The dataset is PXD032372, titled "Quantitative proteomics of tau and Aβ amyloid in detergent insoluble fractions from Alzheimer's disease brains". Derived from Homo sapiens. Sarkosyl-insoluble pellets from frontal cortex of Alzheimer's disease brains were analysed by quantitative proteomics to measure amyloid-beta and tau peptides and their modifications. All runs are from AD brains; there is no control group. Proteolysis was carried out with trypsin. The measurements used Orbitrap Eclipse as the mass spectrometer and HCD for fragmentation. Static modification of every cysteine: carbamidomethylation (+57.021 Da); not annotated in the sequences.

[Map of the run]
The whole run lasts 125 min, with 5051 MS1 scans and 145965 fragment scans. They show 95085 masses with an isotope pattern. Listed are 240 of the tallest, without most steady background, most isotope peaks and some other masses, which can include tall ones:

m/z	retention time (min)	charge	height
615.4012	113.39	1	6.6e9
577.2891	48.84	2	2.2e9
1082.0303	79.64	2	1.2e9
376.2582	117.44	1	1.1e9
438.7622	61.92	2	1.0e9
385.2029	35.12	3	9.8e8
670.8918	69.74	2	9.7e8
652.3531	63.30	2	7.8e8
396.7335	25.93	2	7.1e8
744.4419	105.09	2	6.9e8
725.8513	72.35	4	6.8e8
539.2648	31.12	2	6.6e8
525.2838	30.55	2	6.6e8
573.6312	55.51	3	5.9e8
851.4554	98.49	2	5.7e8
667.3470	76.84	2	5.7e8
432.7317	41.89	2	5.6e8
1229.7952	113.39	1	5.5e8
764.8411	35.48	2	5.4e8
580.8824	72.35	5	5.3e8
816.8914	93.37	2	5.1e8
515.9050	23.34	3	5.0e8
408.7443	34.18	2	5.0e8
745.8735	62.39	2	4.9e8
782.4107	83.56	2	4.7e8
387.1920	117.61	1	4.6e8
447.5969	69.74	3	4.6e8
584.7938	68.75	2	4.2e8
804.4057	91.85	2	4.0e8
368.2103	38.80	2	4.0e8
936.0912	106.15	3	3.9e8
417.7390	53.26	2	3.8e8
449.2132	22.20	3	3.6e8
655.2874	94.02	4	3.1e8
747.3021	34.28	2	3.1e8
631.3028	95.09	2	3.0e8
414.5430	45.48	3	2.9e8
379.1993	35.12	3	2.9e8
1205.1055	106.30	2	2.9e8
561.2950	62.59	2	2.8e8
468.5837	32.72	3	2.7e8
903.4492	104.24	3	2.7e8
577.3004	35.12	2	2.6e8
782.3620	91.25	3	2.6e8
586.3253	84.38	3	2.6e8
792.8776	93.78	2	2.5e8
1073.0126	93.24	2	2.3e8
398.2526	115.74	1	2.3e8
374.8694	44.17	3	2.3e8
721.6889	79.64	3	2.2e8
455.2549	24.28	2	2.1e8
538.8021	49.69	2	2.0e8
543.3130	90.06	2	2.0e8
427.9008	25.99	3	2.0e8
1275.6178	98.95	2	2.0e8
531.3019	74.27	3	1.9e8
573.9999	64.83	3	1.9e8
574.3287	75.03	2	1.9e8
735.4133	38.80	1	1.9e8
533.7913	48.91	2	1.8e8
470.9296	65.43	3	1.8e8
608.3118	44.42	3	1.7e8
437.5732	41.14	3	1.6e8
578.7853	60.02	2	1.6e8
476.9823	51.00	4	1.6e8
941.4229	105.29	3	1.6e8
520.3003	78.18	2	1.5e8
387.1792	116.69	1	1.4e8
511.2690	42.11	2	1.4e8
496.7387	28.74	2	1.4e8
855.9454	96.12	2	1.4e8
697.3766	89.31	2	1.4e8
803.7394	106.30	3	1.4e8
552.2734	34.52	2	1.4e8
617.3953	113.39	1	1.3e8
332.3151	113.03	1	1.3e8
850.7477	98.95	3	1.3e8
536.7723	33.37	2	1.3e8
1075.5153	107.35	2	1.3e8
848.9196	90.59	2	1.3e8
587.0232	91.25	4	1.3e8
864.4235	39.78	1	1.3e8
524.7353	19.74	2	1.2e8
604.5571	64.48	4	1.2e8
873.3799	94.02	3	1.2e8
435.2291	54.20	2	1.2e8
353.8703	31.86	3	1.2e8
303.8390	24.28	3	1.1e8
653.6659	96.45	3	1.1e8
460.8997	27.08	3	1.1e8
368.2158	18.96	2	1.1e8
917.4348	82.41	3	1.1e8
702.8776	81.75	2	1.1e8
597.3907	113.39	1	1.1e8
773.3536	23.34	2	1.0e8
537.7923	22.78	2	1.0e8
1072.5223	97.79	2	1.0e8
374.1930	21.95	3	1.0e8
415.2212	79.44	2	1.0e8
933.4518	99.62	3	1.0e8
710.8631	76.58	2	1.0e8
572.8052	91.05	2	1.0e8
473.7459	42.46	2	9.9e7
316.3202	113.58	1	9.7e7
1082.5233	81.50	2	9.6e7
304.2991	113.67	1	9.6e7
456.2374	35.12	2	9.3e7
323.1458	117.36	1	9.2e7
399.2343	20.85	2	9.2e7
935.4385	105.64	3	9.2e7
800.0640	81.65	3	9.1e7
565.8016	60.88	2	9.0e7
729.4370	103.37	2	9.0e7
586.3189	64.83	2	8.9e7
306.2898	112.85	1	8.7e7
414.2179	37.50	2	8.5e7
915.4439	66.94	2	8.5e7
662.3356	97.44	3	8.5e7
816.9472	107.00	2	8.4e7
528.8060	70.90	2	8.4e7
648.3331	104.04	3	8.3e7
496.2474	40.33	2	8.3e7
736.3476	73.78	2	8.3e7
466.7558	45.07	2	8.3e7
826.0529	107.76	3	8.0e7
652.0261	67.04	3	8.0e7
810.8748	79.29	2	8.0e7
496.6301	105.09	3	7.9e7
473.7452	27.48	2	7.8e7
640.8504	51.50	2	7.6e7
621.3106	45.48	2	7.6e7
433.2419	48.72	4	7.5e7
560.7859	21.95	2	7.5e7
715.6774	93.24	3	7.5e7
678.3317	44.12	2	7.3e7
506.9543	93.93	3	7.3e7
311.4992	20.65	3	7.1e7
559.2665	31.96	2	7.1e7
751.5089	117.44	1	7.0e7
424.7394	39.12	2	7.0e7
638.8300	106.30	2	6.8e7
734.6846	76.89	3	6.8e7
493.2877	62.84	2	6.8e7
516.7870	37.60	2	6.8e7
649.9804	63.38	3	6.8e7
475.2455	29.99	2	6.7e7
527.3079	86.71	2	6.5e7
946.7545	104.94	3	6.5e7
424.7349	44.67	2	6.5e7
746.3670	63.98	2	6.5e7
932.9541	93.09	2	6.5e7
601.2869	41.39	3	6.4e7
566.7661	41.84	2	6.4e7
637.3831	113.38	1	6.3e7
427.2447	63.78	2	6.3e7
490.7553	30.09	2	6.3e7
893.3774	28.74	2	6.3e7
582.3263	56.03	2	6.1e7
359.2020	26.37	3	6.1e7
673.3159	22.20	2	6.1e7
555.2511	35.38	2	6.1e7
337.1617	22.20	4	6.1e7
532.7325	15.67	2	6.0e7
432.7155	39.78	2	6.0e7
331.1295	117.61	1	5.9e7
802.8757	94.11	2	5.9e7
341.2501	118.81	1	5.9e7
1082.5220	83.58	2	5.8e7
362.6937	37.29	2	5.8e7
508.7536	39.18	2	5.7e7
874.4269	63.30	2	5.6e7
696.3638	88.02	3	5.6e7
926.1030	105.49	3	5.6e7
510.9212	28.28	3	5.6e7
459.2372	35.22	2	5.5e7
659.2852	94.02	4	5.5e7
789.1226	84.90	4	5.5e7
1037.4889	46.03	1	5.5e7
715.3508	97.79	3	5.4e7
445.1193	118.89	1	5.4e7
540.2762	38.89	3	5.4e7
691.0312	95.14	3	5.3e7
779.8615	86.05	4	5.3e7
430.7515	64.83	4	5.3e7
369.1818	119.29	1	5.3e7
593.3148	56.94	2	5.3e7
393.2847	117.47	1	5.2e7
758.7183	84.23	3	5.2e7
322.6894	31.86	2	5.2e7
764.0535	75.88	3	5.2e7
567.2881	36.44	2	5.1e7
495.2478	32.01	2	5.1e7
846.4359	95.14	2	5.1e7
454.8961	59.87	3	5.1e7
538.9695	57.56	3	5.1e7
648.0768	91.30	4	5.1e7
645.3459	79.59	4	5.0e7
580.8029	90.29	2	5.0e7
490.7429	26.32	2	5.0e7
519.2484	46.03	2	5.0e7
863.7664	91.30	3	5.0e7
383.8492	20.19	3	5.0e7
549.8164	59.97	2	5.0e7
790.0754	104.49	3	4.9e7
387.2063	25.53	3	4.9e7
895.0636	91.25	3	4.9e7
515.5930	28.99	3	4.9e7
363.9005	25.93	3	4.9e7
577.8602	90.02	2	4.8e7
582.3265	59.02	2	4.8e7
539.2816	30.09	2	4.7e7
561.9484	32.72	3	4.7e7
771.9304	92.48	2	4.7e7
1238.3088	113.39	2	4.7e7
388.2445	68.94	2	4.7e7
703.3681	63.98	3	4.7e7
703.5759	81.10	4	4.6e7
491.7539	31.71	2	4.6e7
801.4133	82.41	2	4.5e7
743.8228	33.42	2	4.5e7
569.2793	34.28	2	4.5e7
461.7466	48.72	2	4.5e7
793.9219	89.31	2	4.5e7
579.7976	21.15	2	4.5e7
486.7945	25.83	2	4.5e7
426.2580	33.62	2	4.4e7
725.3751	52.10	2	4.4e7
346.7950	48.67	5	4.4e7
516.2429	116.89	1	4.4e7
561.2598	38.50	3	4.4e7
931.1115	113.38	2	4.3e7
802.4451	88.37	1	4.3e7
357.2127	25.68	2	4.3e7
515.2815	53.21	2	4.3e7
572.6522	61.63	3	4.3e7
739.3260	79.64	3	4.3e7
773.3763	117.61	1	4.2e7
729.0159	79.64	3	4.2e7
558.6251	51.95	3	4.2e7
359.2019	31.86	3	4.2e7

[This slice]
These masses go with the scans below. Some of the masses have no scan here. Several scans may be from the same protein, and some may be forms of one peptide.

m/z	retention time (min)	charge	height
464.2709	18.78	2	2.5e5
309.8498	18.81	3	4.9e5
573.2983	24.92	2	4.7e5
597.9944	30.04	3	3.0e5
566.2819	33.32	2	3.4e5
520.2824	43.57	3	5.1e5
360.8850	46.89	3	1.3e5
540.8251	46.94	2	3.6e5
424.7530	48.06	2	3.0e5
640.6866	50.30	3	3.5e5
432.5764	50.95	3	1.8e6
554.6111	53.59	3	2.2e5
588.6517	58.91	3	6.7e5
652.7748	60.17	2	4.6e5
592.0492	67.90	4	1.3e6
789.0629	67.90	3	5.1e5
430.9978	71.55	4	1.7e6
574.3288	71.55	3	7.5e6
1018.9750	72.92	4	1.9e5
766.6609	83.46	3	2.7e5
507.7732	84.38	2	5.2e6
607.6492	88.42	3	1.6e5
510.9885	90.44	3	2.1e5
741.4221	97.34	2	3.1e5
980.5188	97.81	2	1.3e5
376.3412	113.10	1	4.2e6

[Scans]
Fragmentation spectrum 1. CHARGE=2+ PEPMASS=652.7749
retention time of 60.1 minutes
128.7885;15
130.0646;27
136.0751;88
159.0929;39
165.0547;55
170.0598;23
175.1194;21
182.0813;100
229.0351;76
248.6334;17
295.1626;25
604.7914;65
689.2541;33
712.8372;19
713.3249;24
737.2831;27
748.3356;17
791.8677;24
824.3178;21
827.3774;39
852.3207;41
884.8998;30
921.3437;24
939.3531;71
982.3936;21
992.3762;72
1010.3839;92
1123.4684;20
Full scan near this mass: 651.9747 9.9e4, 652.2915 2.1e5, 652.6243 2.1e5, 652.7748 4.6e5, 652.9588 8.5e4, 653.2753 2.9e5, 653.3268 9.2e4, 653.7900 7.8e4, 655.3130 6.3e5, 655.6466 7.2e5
Peak labels: 136.0751 is imm Y; 182.0813 is y1; 295.1626 is y2; 689.2541 is b6; 824.3178 is a7; 852.3207 is b7; 921.3437 is b8-H2O; 939.3531 is b8; 982.3936 is a9; 992.3762 is b9-H2O; 1010.3839 is b9; 1123.4684 is b10
Top hit: SDAYDHYSAIY (confident)

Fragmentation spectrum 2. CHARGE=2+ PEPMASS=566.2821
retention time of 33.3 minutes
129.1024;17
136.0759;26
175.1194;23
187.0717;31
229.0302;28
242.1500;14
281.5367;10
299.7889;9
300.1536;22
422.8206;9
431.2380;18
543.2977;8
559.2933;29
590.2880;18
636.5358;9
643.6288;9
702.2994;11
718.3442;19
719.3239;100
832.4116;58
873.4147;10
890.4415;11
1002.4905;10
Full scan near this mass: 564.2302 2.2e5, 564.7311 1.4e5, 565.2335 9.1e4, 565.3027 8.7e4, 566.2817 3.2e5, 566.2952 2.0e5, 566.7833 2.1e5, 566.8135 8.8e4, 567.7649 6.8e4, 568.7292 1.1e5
Peak labels: 175.1194 is y1; 187.0717 is b2; 300.1536 is b3; 431.2380 is y3; 559.2933 is y4; 702.2994 is y5-NH3; 719.3239 is y5; 832.4116 is y6
Top hit: EGLLCQQQR (confident)

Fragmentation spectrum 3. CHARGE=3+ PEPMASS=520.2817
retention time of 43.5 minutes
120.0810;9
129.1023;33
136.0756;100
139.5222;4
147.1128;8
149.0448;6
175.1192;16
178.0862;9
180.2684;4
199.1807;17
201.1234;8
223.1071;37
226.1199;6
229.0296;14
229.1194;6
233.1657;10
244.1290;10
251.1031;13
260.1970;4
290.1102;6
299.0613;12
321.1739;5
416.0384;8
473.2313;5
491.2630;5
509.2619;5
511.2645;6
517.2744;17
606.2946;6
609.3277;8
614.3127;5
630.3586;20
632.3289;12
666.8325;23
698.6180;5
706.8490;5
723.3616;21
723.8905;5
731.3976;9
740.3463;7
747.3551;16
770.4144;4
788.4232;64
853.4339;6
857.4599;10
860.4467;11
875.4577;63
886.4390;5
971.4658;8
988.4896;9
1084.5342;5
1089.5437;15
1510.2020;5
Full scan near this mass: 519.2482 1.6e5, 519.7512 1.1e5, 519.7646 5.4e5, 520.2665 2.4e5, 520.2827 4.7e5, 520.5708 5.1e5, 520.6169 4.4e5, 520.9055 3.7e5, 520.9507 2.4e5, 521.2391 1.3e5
Peak labels: 129.1023 is y1-H2O; 147.1128 is y1; 199.1807 is a2; 260.1970 is y2; 609.3277 is y10++; 614.3127 is y5-H2O; 632.3289 is y5; 666.8325 is y11++; 747.3551 is y6; 860.4467 is y7; 971.4658 is y8-NH3; 988.4896 is y8; 1089.5437 is y9
Top hit: IIDKTQLDEENLK (confident)
Another precursor seems to contribute: YSGTLNLDR [z=2] - 175.1192 is y1; 251.1031 is b2; 517.2744 is y4; 630.3586 is y5; 788.4232 is y7; 875.4577 is y8

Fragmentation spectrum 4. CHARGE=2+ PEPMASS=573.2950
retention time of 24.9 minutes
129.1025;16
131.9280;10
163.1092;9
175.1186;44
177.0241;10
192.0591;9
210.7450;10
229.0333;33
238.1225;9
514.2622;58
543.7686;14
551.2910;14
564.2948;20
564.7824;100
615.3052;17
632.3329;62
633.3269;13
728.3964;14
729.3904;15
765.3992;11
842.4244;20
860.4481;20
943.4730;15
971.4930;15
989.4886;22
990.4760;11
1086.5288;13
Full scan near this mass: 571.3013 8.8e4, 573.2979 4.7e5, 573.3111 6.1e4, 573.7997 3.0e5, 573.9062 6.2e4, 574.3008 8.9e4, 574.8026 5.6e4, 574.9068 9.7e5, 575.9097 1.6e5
Peak labels: 175.1186 is y1; 514.2622 is b4; 564.2948 is precursor-H2O++; 564.7824 is precursor-NH3++; 615.3052 is b5; 632.3329 is y5; 728.3964 is b6; 842.4244 is b7; 860.4481 is y7; 971.4930 is b8; 989.4886 is y8
Top hit: REIDTLNER (fairly confident)

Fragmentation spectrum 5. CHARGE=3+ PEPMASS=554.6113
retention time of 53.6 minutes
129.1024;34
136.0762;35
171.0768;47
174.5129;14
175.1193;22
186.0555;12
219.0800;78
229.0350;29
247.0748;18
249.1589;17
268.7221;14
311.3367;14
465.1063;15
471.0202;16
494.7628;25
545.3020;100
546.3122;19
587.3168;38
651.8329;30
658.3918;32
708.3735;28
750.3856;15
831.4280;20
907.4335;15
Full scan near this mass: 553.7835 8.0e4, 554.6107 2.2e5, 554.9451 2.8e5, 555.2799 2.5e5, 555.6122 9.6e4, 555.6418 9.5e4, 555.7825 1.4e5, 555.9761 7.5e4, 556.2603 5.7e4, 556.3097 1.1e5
Peak labels: 175.1193 is y1; 219.0800 is a2; 247.0748 is b2; 545.3020 is y5; 587.3168 is y11++; 651.8329 is y12++; 658.3918 is y6; 708.3735 is y13++
Top hit: DMLEGQDSKLPSSVR (fairly confident)

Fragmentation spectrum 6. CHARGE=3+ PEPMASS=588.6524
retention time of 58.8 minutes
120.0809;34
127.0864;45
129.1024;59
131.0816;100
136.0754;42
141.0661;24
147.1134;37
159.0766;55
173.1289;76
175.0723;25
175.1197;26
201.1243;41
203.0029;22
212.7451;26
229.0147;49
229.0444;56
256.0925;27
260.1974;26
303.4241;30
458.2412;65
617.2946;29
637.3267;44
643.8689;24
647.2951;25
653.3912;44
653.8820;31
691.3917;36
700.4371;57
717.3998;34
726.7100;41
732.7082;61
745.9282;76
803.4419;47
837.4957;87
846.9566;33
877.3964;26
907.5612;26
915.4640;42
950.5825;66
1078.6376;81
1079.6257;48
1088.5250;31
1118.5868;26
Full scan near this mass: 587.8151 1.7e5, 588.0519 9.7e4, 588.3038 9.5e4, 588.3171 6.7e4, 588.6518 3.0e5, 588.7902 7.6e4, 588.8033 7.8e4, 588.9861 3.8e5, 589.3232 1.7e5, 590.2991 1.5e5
Peak labels: 129.1024 is y1-H2O; 131.0816 is a2; 141.0661 is b2-H2O; 147.1134 is y1; 159.0766 is b2; 256.0925 is b3-H2O; 260.1974 is y2; 653.3912 is y11++; 700.4371 is y6; 745.9282 is y14++; 803.4419 is y15++; 837.4957 is y7; 846.9566 is y16++; 950.5825 is y8; 1078.6376 is y9
Top hit: ASDGGANIQLHAQQLLK (confident)

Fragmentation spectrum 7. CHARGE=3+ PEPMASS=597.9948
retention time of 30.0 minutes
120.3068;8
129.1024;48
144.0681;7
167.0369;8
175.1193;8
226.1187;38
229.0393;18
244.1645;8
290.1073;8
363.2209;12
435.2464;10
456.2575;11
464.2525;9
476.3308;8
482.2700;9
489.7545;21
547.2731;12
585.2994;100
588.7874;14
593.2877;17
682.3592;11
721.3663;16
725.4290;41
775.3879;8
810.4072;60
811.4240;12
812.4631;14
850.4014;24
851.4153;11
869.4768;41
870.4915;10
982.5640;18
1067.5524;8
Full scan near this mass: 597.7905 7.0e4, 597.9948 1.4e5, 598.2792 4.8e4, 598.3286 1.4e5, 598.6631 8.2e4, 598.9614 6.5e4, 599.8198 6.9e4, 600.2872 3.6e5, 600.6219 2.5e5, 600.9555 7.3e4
Peak labels: 129.1024 is y1-H2O; 226.1187 is internal PQ; 244.1645 is y2; 363.2209 is y6++; 435.2464 is y8++; 456.2575 is b4; 482.2700 is internal PQQK; 585.2994 is b5; 682.3592 is b6; 725.4290 is y6; 810.4072 is b7; 812.4631 is y7; 869.4768 is y8; 982.5640 is y9; 1067.5524 is b10
Top hit: RGELEPQLGSPQQKPK (confident)

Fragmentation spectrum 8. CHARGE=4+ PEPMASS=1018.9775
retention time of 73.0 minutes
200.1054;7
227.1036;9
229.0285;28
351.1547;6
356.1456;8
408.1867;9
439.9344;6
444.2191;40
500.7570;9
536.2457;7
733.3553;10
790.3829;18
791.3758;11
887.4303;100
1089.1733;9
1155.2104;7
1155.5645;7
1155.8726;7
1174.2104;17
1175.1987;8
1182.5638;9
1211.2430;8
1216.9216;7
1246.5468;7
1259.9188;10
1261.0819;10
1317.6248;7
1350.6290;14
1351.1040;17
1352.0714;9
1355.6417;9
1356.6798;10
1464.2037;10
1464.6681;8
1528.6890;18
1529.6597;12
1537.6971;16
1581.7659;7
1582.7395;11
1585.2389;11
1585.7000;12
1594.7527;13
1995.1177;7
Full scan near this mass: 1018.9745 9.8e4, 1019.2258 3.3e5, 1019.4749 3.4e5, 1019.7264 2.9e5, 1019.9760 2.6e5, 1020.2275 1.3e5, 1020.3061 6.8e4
Peak labels: 227.1036 is b2; 356.1456 is internal EPE; 408.1867 is b4-H2O; 444.2191 is y9++; 500.7570 is y10++; 536.2457 is b5-H2O; 733.3553 is y7; 790.3829 is y8; 791.3758 is y15++; 887.4303 is y9; 1246.5468 is b23++; 1350.6290 is b25-H2O++; 1351.1040 is b25-NH3++; 1355.6417 is y13; 1528.6890 is b28-NH3++; 1581.7659 is y15; 1585.2389 is b29-NH3++
Top hit: EPAQQGPTPSRVELDDSDVFHGEPEPEELPGGTGSQQR (tentative)

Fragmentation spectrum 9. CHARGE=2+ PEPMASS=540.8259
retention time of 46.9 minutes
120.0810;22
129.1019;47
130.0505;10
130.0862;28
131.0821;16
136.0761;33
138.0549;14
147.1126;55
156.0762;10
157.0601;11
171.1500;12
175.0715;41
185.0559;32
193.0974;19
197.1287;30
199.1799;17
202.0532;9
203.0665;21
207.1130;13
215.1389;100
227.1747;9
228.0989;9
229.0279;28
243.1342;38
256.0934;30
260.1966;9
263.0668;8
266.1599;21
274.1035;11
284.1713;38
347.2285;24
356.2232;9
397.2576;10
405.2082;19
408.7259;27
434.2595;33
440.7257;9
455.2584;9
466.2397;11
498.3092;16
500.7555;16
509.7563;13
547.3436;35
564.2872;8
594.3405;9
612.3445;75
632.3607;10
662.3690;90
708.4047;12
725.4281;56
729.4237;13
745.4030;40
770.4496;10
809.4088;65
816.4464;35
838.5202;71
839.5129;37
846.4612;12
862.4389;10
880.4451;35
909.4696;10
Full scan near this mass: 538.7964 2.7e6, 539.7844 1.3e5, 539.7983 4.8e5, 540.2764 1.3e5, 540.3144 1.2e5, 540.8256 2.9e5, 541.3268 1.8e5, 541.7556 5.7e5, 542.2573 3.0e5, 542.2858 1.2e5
Peak labels: 129.1019 is y1-H2O; 130.0862 is y1-NH3; 147.1126 is y1; 215.1389 is a2; 243.1342 is b2; 266.1599 is y2-H2O; 284.1713 is y2; 356.2232 is b3; 397.2576 is y3; 466.2397 is internal NTLH; 498.3092 is y4; 594.3405 is y5-H2O; 612.3445 is y5; 708.4047 is y6-NH3; 725.4281 is y6; 838.5202 is y7
Top hit: EILINTLHK (confident)
Another precursor seems to contribute: DSAM(ox)DLSSLK [z=2] - 203.0665 is b2; 260.1966 is y2; 274.1035 is b3; 347.2285 is y3; 434.2595 is y4; 547.3436 is y5; 662.3690 is y6; 809.4088 is y7; 880.4451 is y8

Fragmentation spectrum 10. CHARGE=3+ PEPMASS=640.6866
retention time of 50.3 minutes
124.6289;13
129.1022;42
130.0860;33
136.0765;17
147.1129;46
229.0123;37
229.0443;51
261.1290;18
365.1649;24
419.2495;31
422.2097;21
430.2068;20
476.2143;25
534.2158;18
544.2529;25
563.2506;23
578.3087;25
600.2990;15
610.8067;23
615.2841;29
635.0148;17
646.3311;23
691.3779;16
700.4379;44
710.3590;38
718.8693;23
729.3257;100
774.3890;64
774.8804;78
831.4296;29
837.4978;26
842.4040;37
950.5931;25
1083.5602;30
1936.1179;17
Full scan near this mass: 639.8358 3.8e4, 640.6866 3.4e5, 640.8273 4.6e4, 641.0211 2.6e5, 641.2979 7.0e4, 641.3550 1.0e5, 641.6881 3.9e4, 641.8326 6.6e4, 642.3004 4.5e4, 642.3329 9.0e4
Relative to scan 6, this peptide measures about 156.10 Da heavier. Shared peaks include scan 6's y1, y6, y7 and y8.
Peak labels: 129.1022 is y1-H2O; 130.0860 is y1-NH3; 147.1129 is y1; 365.1649 is b8++; 419.2495 is y7++; 430.2068 is b4; 544.2529 is b6; 610.8067 is b12++; 615.2841 is b7; 635.0148 is precursor-NH3+++; 646.3311 is b13++; 700.4379 is y6; 710.3590 is b14++; 729.3257 is b8; 774.3890 is b15++; 837.4978 is y7; 842.4040 is b9; 950.5931 is y8; 1083.5602 is b11
Top hit: RASDGGANIQLHAQQLLK (confident)

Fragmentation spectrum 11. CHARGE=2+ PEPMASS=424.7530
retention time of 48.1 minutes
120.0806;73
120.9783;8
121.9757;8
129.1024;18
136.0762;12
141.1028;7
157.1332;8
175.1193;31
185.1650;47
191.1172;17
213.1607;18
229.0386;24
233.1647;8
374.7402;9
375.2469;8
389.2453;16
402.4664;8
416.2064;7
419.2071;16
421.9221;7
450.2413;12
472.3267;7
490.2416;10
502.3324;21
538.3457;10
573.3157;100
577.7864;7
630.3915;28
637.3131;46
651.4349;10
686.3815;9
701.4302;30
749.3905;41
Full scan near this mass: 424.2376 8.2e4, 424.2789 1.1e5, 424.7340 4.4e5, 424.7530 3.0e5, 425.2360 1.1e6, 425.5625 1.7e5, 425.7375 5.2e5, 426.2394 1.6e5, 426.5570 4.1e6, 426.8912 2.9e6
Peak labels: 120.0806 is imm F; 175.1193 is y1; 191.1172 is a2; 389.2453 is y3; 502.3324 is y4; 630.3915 is y5; 701.4302 is y6
Top hit: FAQILTR (confident)

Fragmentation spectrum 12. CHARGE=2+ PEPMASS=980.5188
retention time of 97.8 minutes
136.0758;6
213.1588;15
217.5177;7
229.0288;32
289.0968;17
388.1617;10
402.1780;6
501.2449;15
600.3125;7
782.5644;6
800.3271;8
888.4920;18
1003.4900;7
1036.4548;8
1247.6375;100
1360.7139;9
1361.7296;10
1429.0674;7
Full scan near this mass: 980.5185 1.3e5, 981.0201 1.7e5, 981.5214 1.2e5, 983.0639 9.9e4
Peak labels: 213.1588 is b2; 289.0968 is internal CGA; 388.1617 is internal VCGA; 402.1780 is internal CGAL; 600.3125 is b6; 888.4920 is y8; 1247.6375 is y11; 1360.7139 is y12
Top hit: VLVCGALPFDGSTLQNLR (tentative)

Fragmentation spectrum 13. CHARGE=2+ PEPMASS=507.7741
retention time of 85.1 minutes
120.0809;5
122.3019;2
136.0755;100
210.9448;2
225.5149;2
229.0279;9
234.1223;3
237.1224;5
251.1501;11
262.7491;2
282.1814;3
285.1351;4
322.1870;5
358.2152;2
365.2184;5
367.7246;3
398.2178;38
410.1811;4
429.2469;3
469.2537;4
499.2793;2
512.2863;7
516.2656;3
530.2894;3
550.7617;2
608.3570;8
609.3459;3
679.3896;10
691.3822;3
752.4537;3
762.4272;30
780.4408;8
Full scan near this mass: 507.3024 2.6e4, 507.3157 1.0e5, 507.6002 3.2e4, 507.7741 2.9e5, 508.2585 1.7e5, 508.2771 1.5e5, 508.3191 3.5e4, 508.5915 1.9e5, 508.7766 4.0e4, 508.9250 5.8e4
Peak labels: no assignments
Top hit: no reliable match

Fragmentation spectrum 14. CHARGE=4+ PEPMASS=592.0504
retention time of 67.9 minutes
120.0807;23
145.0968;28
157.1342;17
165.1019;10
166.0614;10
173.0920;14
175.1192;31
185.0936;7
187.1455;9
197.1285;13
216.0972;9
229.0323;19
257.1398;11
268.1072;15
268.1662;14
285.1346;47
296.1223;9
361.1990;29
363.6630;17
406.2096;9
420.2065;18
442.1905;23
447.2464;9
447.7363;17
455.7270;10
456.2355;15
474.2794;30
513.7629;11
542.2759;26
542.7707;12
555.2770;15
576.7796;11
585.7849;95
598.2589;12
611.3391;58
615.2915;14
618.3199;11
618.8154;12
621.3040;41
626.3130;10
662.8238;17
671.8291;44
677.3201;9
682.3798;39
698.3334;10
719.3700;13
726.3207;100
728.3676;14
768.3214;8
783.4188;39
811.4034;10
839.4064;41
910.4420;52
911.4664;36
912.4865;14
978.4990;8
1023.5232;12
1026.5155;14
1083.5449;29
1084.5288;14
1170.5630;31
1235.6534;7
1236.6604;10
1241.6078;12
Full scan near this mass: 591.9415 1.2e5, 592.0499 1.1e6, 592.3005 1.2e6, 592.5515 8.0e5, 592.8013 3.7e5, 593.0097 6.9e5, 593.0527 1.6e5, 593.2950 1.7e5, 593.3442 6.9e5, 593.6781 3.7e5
Peak labels: 120.0807 is imm F; 145.0968 is internal TA-CO; 173.0920 is internal TA; 175.1192 is y1; 185.0936 is internal PS; 216.0972 is internal ASG; 257.1398 is a2; 285.1346 is b2; 361.1990 is y2; 363.6630 is b6++; 420.2065 is b7++; 442.1905 is internal PSEQ; 447.2464 is y7-H2O++; 447.7363 is y7-NH3++; 455.7270 is b8++; 474.2794 is y3; 513.7629 is y8++; 542.2759 is y9++; 555.2770 is y20++++; 576.7796 is y10-H2O++; 585.7849 is y10++; 598.2589 is b5; 611.3391 is y4; 621.3040 is y11++; 626.3130 is internal PSEQLA; 662.8238 is y12-H2O++; 671.8291 is y12++; 682.3798 is y5; 719.3700 is y13-H2O++; 726.3207 is b6; 728.3676 is y13++; 783.4188 is y6; 839.4064 is b7; 910.4420 is b8; 1023.5232 is b9; 1026.5155 is y8; 1083.5449 is y9; 1170.5630 is y10; 1241.6078 is y11
Top hit: FHPSEQLALTASGDQTAHIWR (confident)

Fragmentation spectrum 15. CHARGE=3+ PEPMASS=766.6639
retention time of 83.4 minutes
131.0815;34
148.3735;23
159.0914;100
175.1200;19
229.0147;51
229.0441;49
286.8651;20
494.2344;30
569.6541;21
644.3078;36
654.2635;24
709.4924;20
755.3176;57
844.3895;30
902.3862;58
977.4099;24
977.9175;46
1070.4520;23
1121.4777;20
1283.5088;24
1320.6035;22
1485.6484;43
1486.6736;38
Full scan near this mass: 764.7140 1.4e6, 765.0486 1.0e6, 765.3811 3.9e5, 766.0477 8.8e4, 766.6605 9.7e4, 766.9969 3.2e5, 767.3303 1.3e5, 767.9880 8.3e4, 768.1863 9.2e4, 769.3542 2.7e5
Peak labels: 131.0815 is a2; 159.0914 is imm W; 175.1200 is y1; 494.2344 is y4; 654.2635 is y5; 755.3176 is y6; 902.3862 is y7; 977.4099 is y16++; 977.9175 is y16++ iso1; 1070.4520 is y17++; 1283.5088 is b11; 1485.6484 is y12
Top hit: SAWSEDHPVCNLFTCGFDR (confident)

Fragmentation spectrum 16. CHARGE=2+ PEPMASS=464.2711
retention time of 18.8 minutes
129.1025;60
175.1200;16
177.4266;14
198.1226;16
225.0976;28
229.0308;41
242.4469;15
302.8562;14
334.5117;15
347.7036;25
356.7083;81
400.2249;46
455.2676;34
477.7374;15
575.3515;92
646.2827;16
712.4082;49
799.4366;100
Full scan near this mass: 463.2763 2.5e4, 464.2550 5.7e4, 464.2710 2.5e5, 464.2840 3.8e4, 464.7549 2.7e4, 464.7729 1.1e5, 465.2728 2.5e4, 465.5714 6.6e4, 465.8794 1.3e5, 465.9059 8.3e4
Peak labels: 175.1200 is y1; 198.1226 is b2-H2O; 225.0976 is internal SH; 347.7036 is y6-H2O++; 356.7083 is y6++; 400.2249 is y7++; 455.2676 is precursor-H2O++; 575.3515 is y5; 712.4082 is y6; 799.4366 is y7
Top hit: KSHSLSIR (confident)

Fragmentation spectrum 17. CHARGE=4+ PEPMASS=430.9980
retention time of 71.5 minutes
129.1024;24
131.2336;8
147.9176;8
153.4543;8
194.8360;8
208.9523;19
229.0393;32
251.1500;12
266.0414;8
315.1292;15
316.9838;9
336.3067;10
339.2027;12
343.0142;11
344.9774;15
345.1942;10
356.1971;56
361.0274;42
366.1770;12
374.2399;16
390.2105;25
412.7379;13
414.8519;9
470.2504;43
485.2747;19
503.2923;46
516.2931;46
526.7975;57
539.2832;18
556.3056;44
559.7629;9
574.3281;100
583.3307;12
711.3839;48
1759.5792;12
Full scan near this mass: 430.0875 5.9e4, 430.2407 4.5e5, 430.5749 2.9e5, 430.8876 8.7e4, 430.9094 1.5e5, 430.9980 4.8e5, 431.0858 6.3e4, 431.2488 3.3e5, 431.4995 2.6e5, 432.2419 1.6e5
Peak labels: 356.1971 is y6++; 412.7379 is y7++; 526.7975 is y9++; 539.2832 is b6-NH3; 556.3056 is b6; 574.3281 is y10-H2O++; 583.3307 is y10++; 711.3839 is y6
Top hit: SVVVNGIDLLENVPPR (fairly confident)

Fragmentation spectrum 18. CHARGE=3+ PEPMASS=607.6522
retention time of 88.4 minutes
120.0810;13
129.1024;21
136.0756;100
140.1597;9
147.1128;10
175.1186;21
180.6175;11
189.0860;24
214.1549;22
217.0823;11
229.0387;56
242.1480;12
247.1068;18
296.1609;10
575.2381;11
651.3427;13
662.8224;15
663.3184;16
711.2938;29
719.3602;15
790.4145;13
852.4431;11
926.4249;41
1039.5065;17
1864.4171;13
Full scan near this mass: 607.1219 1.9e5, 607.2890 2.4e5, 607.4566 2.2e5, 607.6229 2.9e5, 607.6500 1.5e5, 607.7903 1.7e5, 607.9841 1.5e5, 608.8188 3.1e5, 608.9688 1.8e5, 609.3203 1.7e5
Peak labels: 136.0756 is imm Y; 175.1186 is y1; 214.1549 is a2; 242.1480 is b2; 296.1609 is b3-NH3; 651.3427 is b7-H2O; 662.8224 is y11++; 663.3184 is y11++ iso1; 711.2938 is y5; 719.3602 is y12++; 790.4145 is y14++; 926.4249 is y7; 1039.5065 is y8
Top hit: QLAALGDILSKYEEDR (fairly confident)

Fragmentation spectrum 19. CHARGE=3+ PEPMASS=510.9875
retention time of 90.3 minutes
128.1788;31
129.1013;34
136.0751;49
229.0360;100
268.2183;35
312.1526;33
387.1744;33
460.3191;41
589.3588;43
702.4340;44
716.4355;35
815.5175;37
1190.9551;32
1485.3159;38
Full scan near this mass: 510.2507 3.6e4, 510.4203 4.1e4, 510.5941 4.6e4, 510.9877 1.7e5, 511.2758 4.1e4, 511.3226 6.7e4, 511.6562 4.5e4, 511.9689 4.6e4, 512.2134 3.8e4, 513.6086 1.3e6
Peak labels: 129.1013 is y1-H2O; 136.0751 is imm Y; 460.3191 is y4; 589.3588 is y5; 702.4340 is y6; 716.4355 is b6; 815.5175 is y7
Top hit: LTKYPLLLESIIK (fairly confident)

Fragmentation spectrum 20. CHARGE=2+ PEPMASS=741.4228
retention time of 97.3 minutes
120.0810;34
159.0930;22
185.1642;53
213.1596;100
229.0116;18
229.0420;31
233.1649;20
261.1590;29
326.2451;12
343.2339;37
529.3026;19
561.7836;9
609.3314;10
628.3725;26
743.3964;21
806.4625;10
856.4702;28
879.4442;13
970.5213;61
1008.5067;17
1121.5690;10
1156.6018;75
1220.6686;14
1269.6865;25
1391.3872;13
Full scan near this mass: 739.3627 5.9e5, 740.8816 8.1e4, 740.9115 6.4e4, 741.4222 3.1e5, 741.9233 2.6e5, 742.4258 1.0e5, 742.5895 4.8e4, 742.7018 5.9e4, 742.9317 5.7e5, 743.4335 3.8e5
Peak labels: 159.0930 is imm W; 185.1642 is a2; 213.1596 is b2; 326.2451 is b3; 343.2339 is y3; 529.3026 is y5; 609.3314 is b5-NH3; 628.3725 is y6; 743.3964 is y7; 856.4702 is y8; 970.5213 is y9; 1156.6018 is y10; 1269.6865 is y11
Top hit: VLIWNLDVGEPVK (confident)

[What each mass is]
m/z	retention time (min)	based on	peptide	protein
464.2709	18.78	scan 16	KSHSLSIR	WDR37
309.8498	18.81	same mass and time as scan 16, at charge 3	KSHSLSIR	WDR37
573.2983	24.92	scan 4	REIDTLNER	WDR37
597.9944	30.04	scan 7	RGELEPQLGSPQQKPK	VWA8
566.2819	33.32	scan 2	EGLLCQQQR	USP48
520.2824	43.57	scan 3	IIDKTQLDEENLK	SIK3
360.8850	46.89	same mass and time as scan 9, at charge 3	EILINTLHK	VWA8
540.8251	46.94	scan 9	EILINTLHK	VWA8
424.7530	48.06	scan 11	FAQILTR	VWA8
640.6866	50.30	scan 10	RASDGGANIQLHAQQLLK	SIK3
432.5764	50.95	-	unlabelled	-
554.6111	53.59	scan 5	DMLEGQDSKLPSSVR	WDR37
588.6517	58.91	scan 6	ASDGGANIQLHAQQLLK	SIK3
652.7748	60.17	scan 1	SDAYDHYSAIY	SIK3
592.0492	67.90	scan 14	FHPSEQLALTASGDQTAHIWR	WDR37
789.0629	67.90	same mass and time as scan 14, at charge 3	FHPSEQLALTASGDQTAHIWR	WDR37
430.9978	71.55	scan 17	SVVVNGIDLLENVPPR	CORO2B
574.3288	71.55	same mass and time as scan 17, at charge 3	SVVVNGIDLLENVPPR	CORO2B
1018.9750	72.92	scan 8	EPAQQGPTPSRVELDDSDVFHGEPEPEELPGGTGSQQR (uncertain)	ARHGEF11, if the peptide is right
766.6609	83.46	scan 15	SAWSEDHPVCNLFTCGFDR	WDR37
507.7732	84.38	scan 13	unlabelled	-
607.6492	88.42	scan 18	QLAALGDILSKYEEDR	ARHGEF11
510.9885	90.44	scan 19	LTKYPLLLESIIK	ARHGEF11
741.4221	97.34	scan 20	VLIWNLDVGEPVK	CORO2B
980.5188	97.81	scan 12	VLVCGALPFDGSTLQNLR (uncertain)	SIK3, if the peptide is right
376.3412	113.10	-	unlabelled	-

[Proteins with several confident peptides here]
- Scans 1, 3, 6 and 10: 4 peptides of Serine/threonine-protein kinase SIK3 (SIK3, Q9Y2K2). These scans cover residues 96-108, 369-379 and 549-566 of its 1321 residues. Scan 12 may belong here too.
- Scans 4, 5, 14, 15 and 16: 5 peptides of WD repeat-containing protein 37 (WDR37, Q9Y2I8). These scans cover residues 19-26, 41-55, 81-89, 207-227 and 460-478 of its 494 residues.
- Scans 7, 9 and 11: 3 peptides of von Willebrand factor A domain-containing protein 8 (VWA8, A3KMH1). These scans cover residues 1014-1022, 1698-1713 and 1844-1850 of its 1905 residues.
- Scans 17 and 20: 2 peptides of Coronin-2B (CORO2B, Q9UQ03). These scans cover residues 162-174 and 418-433 of its 480 residues.
- Scans 18 and 19: 2 peptides of Rho guanine nucleotide exchange factor 11 (ARHGEF11, O15085). These scans cover residues 453-468 and 882-894 of its 1522 residues. Scan 8 may belong here too.